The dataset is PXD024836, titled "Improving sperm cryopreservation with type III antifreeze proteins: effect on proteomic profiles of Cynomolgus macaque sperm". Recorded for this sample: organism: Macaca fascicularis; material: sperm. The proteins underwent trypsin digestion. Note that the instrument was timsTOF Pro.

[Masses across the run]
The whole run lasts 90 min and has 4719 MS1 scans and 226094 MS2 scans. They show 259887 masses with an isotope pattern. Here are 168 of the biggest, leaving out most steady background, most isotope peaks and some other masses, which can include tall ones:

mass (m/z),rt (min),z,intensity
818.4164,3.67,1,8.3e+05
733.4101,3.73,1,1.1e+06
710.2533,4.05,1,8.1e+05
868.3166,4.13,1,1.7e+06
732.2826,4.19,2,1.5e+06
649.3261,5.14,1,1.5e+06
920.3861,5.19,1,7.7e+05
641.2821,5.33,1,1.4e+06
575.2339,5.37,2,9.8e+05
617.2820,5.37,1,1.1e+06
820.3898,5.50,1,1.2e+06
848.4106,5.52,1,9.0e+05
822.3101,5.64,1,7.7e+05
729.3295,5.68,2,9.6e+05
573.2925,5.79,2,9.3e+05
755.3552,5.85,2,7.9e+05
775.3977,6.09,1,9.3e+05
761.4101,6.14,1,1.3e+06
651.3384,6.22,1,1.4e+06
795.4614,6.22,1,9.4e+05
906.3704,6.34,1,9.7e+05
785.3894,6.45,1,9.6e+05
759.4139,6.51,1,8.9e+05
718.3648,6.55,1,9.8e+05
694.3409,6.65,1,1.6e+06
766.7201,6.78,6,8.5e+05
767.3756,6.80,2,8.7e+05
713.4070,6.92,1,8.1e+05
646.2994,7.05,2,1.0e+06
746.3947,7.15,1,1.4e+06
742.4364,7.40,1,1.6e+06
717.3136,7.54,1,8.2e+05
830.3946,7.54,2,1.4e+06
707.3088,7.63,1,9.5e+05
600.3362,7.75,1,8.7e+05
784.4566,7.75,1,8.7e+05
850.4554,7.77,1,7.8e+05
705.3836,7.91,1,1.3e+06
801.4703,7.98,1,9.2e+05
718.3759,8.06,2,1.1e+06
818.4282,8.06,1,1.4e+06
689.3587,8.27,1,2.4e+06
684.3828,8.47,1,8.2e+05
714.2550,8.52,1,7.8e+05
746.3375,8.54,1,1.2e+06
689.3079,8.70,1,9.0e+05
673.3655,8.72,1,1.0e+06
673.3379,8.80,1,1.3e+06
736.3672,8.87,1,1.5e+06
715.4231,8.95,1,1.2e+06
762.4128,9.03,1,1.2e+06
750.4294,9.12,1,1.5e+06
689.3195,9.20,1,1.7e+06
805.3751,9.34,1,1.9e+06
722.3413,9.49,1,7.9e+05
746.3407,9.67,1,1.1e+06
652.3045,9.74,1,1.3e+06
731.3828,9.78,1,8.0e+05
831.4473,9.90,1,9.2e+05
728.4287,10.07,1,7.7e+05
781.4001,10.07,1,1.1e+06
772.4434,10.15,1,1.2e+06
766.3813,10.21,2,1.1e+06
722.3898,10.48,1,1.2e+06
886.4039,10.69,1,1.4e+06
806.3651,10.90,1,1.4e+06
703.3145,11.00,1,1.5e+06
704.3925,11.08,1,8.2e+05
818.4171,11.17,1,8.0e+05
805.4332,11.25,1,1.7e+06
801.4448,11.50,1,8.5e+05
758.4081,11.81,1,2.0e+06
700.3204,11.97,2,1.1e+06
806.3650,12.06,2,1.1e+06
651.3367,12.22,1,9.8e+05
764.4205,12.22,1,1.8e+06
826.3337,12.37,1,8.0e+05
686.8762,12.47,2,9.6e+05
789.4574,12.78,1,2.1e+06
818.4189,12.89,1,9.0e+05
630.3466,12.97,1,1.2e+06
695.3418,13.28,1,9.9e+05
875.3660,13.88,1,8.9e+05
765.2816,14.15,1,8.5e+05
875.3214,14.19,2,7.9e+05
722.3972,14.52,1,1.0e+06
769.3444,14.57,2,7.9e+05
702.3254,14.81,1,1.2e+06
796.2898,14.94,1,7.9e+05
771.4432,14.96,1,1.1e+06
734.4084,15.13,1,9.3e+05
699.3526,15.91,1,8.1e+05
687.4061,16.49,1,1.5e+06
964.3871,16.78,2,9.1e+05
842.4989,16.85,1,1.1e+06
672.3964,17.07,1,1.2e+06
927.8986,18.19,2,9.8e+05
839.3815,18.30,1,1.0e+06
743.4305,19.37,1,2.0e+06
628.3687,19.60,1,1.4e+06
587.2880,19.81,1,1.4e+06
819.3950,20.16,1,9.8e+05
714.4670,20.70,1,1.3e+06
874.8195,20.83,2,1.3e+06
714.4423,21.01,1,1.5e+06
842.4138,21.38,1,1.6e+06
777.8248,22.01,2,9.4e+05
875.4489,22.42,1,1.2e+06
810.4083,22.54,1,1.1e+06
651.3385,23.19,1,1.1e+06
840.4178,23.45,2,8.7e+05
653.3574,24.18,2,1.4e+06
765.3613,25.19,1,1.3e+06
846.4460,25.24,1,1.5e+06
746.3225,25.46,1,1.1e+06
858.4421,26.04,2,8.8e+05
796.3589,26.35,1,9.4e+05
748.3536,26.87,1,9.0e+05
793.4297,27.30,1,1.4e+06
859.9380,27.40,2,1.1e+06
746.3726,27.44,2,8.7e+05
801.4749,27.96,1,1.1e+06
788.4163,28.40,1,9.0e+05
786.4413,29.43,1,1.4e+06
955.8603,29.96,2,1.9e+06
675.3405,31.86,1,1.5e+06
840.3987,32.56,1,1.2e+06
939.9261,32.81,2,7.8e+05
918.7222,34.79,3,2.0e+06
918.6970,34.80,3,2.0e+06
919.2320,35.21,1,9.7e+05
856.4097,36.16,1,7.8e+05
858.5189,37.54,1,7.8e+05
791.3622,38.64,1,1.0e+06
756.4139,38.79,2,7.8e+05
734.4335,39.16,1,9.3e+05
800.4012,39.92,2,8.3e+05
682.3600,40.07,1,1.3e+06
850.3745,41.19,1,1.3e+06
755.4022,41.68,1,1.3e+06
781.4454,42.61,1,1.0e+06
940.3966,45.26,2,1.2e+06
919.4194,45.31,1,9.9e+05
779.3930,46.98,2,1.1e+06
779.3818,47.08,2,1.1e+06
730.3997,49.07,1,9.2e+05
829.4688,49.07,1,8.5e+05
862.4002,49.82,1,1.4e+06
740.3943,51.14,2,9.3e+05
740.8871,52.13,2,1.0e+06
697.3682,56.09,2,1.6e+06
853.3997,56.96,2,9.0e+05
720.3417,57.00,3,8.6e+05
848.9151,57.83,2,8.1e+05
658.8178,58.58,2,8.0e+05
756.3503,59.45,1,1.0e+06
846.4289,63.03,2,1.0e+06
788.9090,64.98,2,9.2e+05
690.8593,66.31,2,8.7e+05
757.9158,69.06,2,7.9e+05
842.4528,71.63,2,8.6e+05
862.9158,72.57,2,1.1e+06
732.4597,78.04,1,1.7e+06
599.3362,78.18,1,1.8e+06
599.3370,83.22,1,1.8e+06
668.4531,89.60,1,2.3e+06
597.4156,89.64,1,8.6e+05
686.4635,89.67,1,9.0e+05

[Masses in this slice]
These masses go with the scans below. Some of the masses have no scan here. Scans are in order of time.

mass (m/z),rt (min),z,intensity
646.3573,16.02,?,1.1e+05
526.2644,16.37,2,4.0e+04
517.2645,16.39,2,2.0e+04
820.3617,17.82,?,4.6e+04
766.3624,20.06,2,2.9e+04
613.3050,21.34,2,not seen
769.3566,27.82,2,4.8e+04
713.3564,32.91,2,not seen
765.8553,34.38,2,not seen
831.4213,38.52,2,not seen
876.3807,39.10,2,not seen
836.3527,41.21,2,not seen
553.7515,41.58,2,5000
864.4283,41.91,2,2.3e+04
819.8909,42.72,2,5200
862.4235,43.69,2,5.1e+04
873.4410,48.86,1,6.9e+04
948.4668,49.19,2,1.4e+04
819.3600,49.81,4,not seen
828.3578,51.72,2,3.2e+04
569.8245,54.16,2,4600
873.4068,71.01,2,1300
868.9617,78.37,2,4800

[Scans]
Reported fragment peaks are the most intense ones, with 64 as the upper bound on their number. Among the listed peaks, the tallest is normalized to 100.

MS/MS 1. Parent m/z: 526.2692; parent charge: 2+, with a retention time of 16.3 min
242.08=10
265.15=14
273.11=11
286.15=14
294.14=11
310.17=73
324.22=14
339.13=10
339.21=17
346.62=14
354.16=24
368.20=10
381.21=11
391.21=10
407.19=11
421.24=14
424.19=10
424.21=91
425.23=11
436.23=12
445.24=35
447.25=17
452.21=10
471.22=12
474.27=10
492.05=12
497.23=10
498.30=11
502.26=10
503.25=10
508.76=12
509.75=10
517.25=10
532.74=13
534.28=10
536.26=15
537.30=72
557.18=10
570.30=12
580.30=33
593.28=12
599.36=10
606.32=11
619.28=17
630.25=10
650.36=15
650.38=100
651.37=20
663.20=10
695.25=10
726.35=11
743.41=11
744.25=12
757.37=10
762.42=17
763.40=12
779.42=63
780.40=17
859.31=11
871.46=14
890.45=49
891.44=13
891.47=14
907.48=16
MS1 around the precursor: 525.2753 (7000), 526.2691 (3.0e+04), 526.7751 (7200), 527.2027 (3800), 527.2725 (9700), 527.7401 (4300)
Peptide call: GSQELLNYK
Probability: 99%
Identified fragments: y2 (310.17), y6-H2O 2+ (381.21), y3-NH3 (407.19), y3 (424.21), y7-H2O 2+ (445.24), b5-H2O (497.23), y4 (537.30), y5 (650.38), y6 (779.42), y7-NH3 (890.45), y7 (907.48)

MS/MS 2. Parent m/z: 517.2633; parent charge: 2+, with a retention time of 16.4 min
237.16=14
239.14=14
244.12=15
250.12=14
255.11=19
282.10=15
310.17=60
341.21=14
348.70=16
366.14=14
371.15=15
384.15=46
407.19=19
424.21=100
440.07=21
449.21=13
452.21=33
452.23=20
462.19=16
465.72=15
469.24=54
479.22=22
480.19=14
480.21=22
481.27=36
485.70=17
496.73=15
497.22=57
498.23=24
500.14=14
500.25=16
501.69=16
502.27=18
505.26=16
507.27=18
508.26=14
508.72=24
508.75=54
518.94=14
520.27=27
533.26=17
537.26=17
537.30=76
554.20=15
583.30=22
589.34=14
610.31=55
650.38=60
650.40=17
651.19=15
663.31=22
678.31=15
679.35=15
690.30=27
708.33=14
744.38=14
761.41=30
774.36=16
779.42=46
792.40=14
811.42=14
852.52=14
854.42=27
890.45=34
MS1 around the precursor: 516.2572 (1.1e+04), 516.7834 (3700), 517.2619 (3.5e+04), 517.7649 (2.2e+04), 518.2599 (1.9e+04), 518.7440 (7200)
Against scan 1, the neutral mass is about 18.01 Da lighter. Shared peaks include that scan's y2, y3, y4, y5 and y6.
Peptide call: GS[Dehydrated]QELLNYK
Probability: 85%
Runners-up: another sequence or form, probability 15%
Identified fragments: b3 (255.11), y2 (310.17), internal LLN (341.21), b4 (384.15), y3-NH3 (407.19), y3 (424.21), b5-H2O (479.22), precursor-H2O 2+ (508.26), precursor-NH3 2+ (508.75), y4-NH3 (520.27), y4 (537.30), b6 (610.31), y5 (650.38), y6-H2O (761.41), y6 (779.42), y7-NH3 (890.45)

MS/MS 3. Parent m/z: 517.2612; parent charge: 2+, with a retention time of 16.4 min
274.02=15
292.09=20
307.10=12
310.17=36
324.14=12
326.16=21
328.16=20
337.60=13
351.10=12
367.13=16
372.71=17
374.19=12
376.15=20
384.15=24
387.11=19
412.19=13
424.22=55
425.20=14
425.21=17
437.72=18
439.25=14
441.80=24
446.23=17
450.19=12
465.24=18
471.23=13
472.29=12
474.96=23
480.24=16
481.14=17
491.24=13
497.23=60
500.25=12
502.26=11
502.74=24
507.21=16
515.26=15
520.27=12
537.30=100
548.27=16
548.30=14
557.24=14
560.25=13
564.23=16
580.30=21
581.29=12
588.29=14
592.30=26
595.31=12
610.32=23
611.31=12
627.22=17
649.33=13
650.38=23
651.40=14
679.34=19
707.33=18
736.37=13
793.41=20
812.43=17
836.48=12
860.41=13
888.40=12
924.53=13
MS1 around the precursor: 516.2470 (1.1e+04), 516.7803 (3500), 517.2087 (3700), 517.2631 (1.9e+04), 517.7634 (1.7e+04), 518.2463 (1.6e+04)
Peptide call: GS[Dehydrated]QELLNYK
Probability: 50%
Runners-up: GSQE[Dehydrated]LLNYK, probability 35%; another sequence or form, probability 15%
Too few site-determining ions to place the modification firmly.
Identified fragments (best match): y2 (310.17), b4-NH3 (367.13), b4 (384.15), y3 (424.22), y8-NH3 2+ (480.24), b5 (497.23), y4-NH3 (520.27), y4 (537.30), b6-H2O (592.30), b6 (610.32), y5 (650.38), b7-NH3 (707.33)

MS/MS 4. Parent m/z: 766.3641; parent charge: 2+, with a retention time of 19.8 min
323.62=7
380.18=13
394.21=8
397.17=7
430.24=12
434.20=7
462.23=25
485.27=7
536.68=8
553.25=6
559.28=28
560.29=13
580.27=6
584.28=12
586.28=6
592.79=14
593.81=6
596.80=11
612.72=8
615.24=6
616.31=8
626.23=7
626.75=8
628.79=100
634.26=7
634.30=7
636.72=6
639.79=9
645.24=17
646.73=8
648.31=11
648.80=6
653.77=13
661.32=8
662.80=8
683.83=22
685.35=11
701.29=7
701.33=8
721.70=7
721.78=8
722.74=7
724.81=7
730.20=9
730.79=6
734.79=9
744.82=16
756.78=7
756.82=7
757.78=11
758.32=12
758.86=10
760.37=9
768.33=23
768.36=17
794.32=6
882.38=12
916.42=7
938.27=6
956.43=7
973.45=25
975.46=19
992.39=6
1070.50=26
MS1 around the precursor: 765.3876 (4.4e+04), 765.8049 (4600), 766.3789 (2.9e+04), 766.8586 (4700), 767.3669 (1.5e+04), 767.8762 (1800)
Peptide call: KLDQSESQGPPQAF
Probability: 99%
Identified fragments: internal PPQA (394.21), y4 (462.23), b4 (485.27), y5 (559.28), b11 2+ (584.28), y6 (616.31), b12-NH3 2+ (639.79), b12 2+ (648.31), b13 2+ (683.83), b6 (701.33), b8 (916.42), b9-NH3 (956.43), b9 (973.45), b10 (1070.50)

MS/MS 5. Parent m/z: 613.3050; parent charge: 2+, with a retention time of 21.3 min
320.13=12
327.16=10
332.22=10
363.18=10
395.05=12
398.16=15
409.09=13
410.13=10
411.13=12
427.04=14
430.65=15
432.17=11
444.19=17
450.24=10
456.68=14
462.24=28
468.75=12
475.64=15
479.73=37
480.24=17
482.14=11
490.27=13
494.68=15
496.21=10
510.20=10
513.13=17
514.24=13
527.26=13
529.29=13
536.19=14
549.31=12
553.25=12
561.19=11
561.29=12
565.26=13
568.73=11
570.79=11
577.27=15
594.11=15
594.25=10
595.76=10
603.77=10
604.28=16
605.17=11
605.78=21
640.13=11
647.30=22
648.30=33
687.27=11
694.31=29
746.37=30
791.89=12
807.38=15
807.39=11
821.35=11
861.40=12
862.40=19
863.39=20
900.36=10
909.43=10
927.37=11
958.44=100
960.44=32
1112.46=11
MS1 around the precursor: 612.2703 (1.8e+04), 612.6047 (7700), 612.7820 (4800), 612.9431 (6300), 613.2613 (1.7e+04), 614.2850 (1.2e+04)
Peptide call: PGLPDVAESQGR
Probability: 80%
Runners-up: another sequence or form, probability 20%
Identified fragments: y9 2+ (479.73), b5 (480.24), y10-H2O 2+ (527.26), b6-H2O (561.29), y6 (647.30), y7 (746.37), y9 (958.44)

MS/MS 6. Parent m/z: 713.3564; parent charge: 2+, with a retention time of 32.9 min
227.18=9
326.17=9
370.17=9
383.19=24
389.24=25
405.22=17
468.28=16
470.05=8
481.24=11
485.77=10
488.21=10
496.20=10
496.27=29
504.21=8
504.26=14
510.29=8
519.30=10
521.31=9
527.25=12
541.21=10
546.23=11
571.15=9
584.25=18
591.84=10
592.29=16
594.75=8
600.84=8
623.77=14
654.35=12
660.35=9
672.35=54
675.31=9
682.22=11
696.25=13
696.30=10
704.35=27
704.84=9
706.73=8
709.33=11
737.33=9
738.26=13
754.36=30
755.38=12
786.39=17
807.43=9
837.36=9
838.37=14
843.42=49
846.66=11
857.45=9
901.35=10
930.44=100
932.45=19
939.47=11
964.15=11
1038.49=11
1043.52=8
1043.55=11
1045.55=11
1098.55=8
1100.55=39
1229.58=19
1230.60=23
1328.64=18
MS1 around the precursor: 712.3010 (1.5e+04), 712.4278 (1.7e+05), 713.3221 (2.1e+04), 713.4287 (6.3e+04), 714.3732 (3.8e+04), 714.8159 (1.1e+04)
Peptide call: PVEGLSGNPADLEK
Probability: 99%
Identified fragments: b3 (326.17), b4 (383.19), y3 (389.24), a5 (468.28), b5 (496.27), y4 (504.26), y6-H2O (654.35), y6 (672.35), precursor-H2O 2+ (704.35), precursor-NH3 2+ (704.84), b8-NH3 (737.33), b8 (754.36), y7 (786.39), y8 (843.42), y9 (930.44), y10 (1043.55), y11 (1100.55), y12 (1229.58), y13 (1328.64)

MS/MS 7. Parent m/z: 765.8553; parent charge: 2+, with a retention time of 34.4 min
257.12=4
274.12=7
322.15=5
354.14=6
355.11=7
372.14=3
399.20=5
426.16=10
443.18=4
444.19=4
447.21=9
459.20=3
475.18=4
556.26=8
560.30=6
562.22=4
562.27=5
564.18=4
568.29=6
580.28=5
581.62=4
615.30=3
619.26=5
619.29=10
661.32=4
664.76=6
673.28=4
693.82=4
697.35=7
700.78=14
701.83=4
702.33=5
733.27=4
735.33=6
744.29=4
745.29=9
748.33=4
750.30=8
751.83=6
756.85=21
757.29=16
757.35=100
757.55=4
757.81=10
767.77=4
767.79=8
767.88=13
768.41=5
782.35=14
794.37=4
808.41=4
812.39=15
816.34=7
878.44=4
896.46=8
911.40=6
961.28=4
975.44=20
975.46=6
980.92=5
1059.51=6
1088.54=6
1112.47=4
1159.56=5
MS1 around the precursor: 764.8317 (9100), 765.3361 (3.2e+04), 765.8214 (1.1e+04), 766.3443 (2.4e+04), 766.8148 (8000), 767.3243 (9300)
Peptide call: QGADAIYDHINEGK
Probability: 99%
Identified fragments: b3 (257.12), b4-H2O (354.14), b4-NH3 (355.11), b4 (372.14), b5-NH3 (426.16), b5 (443.18), y4 (447.21), b6 (556.26), y5 (560.30), y10 2+ (580.28), y6 (697.35), y13 2+ (701.83), y13 2+ 13C (702.33), precursor-H2O 2+ (756.85), precursor-NH3 2+ (757.35), y7-H2O (794.37), y7 (812.39), b8-H2O (816.34), y8 (975.44), y9 (1088.54), y10 (1159.56)

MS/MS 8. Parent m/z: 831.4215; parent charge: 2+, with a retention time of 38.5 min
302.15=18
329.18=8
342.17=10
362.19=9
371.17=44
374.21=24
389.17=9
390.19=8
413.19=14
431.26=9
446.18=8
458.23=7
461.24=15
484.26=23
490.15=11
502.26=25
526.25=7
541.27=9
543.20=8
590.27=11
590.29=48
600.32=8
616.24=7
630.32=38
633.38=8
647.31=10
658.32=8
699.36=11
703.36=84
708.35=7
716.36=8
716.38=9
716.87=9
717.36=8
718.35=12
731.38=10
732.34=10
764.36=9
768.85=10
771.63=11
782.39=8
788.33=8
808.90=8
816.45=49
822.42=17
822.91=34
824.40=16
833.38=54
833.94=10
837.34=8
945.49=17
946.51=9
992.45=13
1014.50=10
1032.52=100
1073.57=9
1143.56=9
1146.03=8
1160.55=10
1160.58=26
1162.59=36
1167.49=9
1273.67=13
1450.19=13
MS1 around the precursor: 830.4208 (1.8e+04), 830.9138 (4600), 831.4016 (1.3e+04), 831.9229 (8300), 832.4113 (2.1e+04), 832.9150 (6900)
Peptide call: MVASLQSEIIESQAR
Probability: 99%
Identified fragments: b3 (302.15), b4-H2O (371.17), y3 (374.21), y4 (461.24), b5-H2O (484.26), b5 (502.26), y5 (590.29), b6 (630.32), b7-H2O (699.36), y6 (703.36), y13 2+ (716.38), b7 (717.36), y7 (816.45), precursor-H2O 2+ (822.42), precursor-NH3 2+ (822.91), y8 (945.49), y9-H2O (1014.50), y9 (1032.52), y10-NH3 (1143.56), y10 (1160.58), y11 (1273.67)

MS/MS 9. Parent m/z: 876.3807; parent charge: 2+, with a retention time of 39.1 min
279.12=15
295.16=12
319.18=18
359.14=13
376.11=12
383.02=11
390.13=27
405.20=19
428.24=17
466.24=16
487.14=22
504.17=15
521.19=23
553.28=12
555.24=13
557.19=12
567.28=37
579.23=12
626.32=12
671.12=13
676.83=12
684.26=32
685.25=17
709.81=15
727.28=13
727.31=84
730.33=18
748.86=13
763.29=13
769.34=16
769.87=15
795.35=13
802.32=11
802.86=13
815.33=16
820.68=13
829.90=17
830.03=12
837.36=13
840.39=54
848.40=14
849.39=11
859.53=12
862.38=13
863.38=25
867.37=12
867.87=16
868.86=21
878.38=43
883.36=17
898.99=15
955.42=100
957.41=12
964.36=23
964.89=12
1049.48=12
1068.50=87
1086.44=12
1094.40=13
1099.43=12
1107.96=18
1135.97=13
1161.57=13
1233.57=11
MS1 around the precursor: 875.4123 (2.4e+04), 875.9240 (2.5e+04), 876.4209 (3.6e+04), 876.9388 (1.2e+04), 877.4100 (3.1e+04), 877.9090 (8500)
Peptide call: YNQDYLDIC[Carbamidomethyl]TYQR
Probability: 99%
Identified fragments: y3 (466.24), b4 (521.19), y4 (567.28), b5 (684.26), y5 (727.31), y6 (840.39), precursor-H2O 2+ (867.37), precursor-H2O 2+ 13C (867.87), y7 (955.42), y8 (1068.50)

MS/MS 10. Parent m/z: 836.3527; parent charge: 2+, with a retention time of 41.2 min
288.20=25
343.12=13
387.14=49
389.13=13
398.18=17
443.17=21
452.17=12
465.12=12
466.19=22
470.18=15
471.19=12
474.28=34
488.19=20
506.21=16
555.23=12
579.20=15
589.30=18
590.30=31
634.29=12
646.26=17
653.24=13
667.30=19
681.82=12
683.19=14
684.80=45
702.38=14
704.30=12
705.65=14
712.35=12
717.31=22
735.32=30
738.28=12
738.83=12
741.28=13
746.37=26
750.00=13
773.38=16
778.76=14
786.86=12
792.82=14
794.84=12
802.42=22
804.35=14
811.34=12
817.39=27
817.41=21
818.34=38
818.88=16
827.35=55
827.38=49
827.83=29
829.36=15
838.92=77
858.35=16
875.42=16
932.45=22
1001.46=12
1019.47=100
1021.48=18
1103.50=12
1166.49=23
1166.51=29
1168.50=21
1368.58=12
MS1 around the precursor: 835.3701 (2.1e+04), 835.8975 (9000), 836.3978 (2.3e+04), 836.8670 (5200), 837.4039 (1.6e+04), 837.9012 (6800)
Peptide call: SDTTTM[Oxidation]SDDIDWLR
Probability: 99%
Identified fragments: y2 (288.20), b4-H2O (387.14), y3 (474.28), b5-H2O (488.19), b5 (506.21), y4 (589.30), y10 2+ (634.29), b6 (653.24), y11 2+ (684.80), y5 (702.38), y12 2+ (735.32), precursor-CH4SO 2+ (804.35), y6 (817.41), precursor-H2O 2+ (827.35), precursor-NH3 2+ (827.83), y7 (932.45), y8-H2O (1001.46), y8 (1019.47), y9 (1166.51), y11 (1368.58)

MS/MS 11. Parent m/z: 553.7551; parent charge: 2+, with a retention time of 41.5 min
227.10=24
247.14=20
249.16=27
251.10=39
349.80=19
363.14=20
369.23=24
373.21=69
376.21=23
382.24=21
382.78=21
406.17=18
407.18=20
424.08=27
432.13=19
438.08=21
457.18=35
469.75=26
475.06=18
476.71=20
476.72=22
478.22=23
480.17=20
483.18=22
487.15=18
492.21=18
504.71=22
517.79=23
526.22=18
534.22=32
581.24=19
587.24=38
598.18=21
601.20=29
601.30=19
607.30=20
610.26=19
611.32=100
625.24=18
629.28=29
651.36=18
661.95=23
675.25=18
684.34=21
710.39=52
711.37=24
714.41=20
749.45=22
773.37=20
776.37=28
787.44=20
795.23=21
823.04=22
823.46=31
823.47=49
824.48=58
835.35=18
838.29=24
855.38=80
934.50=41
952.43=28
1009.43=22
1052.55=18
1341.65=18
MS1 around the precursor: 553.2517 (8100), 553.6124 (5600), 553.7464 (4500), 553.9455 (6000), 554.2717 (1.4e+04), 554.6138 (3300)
Peptide call: PGPGDYFPEK
Probability: 65%
Runners-up: another sequence or form, probability 35%
Identified fragments: y3 (373.21), b5-H2O (406.17), y8 2+ (476.72), b6 (587.24), y7 (855.38), y8 (952.43)

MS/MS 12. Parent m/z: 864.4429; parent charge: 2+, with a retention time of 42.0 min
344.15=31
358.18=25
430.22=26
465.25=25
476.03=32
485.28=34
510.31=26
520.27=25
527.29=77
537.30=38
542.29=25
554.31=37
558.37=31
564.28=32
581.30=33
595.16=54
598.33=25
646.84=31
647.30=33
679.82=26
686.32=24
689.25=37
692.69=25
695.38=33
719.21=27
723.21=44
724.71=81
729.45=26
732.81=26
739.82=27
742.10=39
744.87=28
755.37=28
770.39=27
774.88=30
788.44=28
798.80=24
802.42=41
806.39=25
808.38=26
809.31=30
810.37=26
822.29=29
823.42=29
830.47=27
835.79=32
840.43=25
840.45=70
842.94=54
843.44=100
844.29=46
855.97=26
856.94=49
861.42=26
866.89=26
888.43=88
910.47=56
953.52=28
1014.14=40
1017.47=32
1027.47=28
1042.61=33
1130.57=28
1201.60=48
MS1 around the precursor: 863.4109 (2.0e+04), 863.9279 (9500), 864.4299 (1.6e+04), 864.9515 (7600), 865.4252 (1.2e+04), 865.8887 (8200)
Peptide call: VAAK[Carbamyl]NALESYTYNIK
Probability: 40%
Runners-up: another sequence or form, probability 60%
Identified fragments: y4-NH3 (520.27), b5 (527.29), y4 (537.30), b6-NH3 (581.30), b6 (598.33), y13-H2O 2+ (770.39), y14-NH3 2+ (806.39), b8-NH3 (823.42), b8 (840.45), y7 (888.43), b9-NH3 (910.47), y8 (1017.47), y9 (1130.57), y10 (1201.60)

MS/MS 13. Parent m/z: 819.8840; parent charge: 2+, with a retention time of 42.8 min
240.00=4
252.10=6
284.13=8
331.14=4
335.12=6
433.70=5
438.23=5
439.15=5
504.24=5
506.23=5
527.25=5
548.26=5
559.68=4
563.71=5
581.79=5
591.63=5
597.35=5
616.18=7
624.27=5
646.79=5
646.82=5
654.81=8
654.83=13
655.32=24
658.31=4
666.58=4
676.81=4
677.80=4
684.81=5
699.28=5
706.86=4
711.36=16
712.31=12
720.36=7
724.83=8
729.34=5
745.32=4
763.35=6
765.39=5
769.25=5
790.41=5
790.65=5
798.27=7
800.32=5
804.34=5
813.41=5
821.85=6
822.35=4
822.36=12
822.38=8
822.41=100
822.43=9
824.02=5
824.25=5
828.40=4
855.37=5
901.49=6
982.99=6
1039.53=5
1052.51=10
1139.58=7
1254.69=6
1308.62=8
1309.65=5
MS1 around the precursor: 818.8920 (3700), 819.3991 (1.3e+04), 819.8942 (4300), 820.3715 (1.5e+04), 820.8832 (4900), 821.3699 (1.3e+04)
Peptide call: GC[Carbamidomethyl]IPDGEEAITIVQH
Probability: 55%
Runners-up: another sequence or form, probability 45%
Identified fragments: y2 (284.13), b3 (331.14), y5 (597.35), y12 2+ (654.83), y13 2+ (711.36), y9 (1039.53), y12 (1308.62)

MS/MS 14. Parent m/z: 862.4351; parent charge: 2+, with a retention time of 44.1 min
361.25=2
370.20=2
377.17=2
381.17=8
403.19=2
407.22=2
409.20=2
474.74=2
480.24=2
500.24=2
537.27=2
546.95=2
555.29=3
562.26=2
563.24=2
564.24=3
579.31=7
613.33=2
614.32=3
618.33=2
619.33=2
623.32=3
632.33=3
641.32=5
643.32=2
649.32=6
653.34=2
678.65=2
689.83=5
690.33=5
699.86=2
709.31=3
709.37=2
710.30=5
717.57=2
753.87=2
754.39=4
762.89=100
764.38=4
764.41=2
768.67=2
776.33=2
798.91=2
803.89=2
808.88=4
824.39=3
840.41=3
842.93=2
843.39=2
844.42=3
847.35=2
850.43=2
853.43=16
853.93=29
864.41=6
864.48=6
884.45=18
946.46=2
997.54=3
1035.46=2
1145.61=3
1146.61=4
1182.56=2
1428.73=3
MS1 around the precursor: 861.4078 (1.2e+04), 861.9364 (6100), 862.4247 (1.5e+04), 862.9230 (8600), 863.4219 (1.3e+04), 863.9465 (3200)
Peptide call: QAPPADFIPAHVAFDK
Probability: 90%
Identified fragments: b4-NH3 (377.17), internal PPAD (381.17), y3 (409.20), y4 (480.24), b6-H2O (562.26), b6-NH3 (563.24), y5 (579.31), internal PAHVAF (623.32), internal PPADFI (641.32), b13-H2O 2+ (649.32), b7-H2O (709.31), b7-NH3 (710.30), y14-H2O 2+ (753.87), y14-NH3 2+ (754.39), y14 2+ (762.89), b8 (840.41), precursor-H2O 2+ (853.43), precursor-NH3 2+ (853.93), y8 (884.45), y9 (997.54)

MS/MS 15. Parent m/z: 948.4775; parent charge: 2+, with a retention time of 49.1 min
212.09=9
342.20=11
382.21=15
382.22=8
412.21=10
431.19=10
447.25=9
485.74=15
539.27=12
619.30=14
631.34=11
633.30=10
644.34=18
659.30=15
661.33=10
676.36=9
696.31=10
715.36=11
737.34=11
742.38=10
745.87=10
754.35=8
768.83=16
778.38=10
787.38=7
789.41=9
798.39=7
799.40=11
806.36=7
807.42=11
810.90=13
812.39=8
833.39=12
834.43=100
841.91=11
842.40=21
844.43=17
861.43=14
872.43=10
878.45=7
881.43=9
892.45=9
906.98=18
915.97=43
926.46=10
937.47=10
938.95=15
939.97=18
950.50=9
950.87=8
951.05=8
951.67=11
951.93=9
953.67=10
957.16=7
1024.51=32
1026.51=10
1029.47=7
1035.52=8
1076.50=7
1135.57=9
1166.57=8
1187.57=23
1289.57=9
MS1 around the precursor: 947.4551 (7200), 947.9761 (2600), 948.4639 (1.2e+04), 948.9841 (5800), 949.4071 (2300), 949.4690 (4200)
Peptide call: DIPNVAVYPHNGMIDLK
Probability: 70%
Runners-up: another sequence or form, probability 30%
Identified fragments: internal IDL (342.20), b5 (539.27), y6 (676.36), b13-NH3 2+ (696.31), y15 2+ (834.43), b8 (872.43), precursor-NH3 2+ (939.97), y9 (1024.51), y10 (1187.57)

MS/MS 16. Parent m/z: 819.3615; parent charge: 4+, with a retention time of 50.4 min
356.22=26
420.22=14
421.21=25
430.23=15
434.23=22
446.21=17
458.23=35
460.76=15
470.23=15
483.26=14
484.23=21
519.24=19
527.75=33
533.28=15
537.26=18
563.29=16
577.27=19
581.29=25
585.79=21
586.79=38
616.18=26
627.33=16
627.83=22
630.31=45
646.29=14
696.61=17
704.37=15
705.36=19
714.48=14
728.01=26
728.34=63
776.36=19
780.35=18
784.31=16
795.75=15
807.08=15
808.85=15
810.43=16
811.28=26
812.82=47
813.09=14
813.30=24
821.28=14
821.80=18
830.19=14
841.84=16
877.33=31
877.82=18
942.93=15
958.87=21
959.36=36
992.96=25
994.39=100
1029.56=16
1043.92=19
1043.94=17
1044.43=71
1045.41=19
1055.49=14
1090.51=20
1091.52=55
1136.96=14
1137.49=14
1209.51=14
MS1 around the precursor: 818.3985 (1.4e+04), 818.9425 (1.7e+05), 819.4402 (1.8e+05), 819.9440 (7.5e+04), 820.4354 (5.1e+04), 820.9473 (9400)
Peptide call: NPITGFGK[Carbamyl]GSSVVAYEGQSWHDYC[Carbamidomethyl]FHC[Carbamidomethyl]K
Probability: 40%
Runners-up: another sequence or form, probability 60%
Identified fragments: b8-NH3 2+ (421.21), b9 2+ (458.23), b5 (483.26), b12-H2O 2+ (585.79), b6 (630.31), y11 2+ (784.31), y12 2+ (812.82), y13 2+ (877.33), y14 2+ (958.87), y15 2+ (994.39), y16 2+ (1043.94), y18 2+ (1136.96)

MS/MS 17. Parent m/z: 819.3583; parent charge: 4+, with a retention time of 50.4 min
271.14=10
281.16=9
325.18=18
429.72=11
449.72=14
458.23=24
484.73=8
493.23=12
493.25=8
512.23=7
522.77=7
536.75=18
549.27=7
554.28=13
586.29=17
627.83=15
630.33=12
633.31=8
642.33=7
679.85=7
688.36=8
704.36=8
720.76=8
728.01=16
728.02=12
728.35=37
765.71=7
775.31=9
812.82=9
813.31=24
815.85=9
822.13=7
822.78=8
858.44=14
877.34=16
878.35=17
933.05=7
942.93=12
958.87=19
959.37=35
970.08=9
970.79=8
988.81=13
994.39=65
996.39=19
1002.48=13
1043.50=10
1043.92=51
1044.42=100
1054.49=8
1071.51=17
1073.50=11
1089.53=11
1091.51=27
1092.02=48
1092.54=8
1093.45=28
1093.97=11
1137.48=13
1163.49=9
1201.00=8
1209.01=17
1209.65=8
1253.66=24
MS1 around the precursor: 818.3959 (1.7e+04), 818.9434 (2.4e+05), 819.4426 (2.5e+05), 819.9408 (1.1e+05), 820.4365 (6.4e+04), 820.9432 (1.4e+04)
Peptide call: NPITGFGK[Carbamyl]GSSVVAYEGQSWHDYC[Carbamidomethyl]FHC[Carbamidomethyl]K
Probability: 35%
Runners-up: another sequence or form, probability 65%
Identified fragments: b8 2+ (429.72), b9-NH3 2+ (449.72), b9 2+ (458.23), b10-NH3 2+ (493.23), b11-NH3 2+ (536.75), b12-NH3 2+ (586.29), b6 (630.33), b14 2+ (679.85), y11-H2O 2+ (775.31), y12 2+ (812.82), b8 (858.44), y13 2+ (877.34), y14 2+ (958.87), y14 2+ 13C (959.37), y15 2+ (994.39), b10 (1002.48), y16 2+ (1043.92), y16 2+ 13C (1044.42), b11-H2O (1071.51), b11 (1089.53), y17 2+ (1093.45), y20 2+ (1209.01)

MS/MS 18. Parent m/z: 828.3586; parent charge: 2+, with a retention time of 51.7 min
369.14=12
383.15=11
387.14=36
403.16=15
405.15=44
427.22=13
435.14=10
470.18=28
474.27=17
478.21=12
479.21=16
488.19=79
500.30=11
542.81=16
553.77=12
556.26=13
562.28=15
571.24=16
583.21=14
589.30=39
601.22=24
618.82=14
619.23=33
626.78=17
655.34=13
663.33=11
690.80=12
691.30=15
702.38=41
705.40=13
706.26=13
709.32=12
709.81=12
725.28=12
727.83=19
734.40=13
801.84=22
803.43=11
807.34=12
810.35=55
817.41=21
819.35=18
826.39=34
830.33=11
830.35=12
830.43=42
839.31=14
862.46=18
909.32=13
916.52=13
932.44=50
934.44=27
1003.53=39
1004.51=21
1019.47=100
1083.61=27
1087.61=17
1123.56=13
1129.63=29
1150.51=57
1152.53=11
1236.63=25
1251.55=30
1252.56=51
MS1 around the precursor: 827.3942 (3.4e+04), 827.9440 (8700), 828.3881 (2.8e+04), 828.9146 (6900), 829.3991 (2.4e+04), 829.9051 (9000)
Against scan 10, the neutral mass is about 15.99 Da lighter. Shared peaks include scan 10's y3, y4, y5, y6, y7 and y8. Shifted by that mass: that scan's y9 to 1150.51.
Peptide call: SDTTTMSDDIDWLR
Probability: 99%
Identified fragments: b4-H2O (387.14), b4 (405.15), y3 (474.27), b5-H2O (488.19), y4 (589.30), b6-H2O (619.23), y5 (702.38), b7-H2O (706.26), y6 (817.41), precursor-H2O 2+ (819.35), b8 (839.31), y7 (932.44), y8 (1019.47), y9 (1150.51), y10 (1251.55)

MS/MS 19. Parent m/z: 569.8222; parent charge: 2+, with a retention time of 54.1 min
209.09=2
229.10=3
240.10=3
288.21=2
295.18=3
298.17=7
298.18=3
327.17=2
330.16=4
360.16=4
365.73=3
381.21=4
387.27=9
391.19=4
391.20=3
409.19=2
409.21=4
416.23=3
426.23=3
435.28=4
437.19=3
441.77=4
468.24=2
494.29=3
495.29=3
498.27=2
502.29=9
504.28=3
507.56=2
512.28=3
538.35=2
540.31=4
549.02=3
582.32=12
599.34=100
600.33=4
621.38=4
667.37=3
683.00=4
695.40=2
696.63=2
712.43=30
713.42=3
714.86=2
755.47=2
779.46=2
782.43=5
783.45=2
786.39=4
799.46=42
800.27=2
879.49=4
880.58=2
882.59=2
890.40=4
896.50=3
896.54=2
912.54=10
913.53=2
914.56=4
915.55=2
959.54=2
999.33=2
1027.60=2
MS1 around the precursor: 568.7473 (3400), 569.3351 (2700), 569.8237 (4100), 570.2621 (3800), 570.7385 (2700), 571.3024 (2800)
Peptide call: EPLSLPDVLR
Probability: 99%
Identified fragments: b2-H2O (209.09), y2 (288.21), internal PLS (298.17), y3 (387.27), b4-H2O (409.21), y4 (502.29), b5 (540.31), y5-NH3 (582.32), y5 (599.34), y6-NH3 (695.40), y6 (712.43), y7-NH3 (782.43), y7 (799.46), y8 (912.54)

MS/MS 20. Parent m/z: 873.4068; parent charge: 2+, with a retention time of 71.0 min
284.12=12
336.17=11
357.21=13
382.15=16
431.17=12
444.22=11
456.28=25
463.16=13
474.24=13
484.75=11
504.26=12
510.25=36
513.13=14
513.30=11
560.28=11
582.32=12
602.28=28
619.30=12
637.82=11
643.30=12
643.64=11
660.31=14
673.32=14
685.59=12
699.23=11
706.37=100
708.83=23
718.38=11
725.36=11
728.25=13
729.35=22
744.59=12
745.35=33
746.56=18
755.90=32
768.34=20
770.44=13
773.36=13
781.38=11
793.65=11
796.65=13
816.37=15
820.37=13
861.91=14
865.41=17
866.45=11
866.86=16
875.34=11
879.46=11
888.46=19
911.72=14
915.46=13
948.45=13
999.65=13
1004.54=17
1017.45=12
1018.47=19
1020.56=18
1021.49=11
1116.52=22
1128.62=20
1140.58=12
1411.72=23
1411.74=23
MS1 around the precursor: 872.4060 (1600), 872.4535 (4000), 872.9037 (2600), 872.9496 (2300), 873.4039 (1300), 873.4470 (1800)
Peptide call: SLENWVC[Carbamidomethyl]LAYFESK
Probability: 75%
Runners-up: another sequence or form, probability 25%
Identified fragments: y4 (510.25), y10-NH3 2+ (643.30), y5 (673.32), y11 2+ (708.83), b6 (729.35), y12 2+ (773.36), y8 (1017.45), y9 (1116.52)

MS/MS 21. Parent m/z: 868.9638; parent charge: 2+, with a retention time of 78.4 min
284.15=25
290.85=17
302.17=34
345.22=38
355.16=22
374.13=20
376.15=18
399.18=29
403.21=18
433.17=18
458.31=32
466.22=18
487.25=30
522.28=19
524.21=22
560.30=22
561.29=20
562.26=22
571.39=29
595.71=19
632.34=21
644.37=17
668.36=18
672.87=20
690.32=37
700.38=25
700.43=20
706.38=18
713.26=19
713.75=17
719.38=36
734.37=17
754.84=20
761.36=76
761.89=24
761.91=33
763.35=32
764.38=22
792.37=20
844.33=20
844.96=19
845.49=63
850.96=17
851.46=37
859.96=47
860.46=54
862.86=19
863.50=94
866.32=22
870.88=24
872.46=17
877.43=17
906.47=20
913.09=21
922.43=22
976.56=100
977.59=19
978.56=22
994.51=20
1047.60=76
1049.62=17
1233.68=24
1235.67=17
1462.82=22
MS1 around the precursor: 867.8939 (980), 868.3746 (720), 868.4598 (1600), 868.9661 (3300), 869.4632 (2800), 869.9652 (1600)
Peptide call: TLSTTGEALYEILGLR
Probability: 99%
Identified fragments: b3-H2O (284.15), b3 (302.17), y3 (345.22), b4 (403.21), y4 (458.31), b6 (561.29), y5 (571.39), b7 (690.32), y6 (700.43), b8 (761.36), y14 2+ (761.91), y7-H2O (845.49), precursor-H2O 2+ (859.96), precursor-NH3 2+ (860.46), y7 (863.50), y8 (976.56), y9 (1047.60), y11 (1233.68)

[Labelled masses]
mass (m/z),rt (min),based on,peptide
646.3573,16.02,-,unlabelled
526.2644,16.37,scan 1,GSQELLNYK
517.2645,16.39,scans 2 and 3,GS[Dehydrated]QELLNYK
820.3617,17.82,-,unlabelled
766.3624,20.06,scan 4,KLDQSESQGPPQAF
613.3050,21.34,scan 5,PGLPDVAESQGR (uncertain)
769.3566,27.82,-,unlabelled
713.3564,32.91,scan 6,PVEGLSGNPADLEK
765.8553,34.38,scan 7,QGADAIYDHINEGK
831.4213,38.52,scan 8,MVASLQSEIIESQAR
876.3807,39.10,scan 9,YNQDYLDIC[Carbamidomethyl]TYQR
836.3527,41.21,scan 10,SDTTTM[Oxidation]SDDIDWLR
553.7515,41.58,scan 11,PGPGDYFPEK (uncertain)
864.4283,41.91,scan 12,VAAK[Carbamyl]NALESYTYNIK (only a guess)
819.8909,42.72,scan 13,GC[Carbamidomethyl]IPDGEEAITIVQH (uncertain)
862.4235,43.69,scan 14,QAPPADFIPAHVAFDK
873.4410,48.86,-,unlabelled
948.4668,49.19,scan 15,DIPNVAVYPHNGMIDLK (uncertain)
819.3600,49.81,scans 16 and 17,NPITGFGK[Carbamyl]GSSVVAYEGQSWHDYC[Carbamidomethyl]FHC[Carbamidomethyl]K (only a guess)
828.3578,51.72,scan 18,SDTTTMSDDIDWLR
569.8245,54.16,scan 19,EPLSLPDVLR
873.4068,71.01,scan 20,SLENWVC[Carbamidomethyl]LAYFESK (uncertain)
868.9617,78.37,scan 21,TLSTTGEALYEILGLR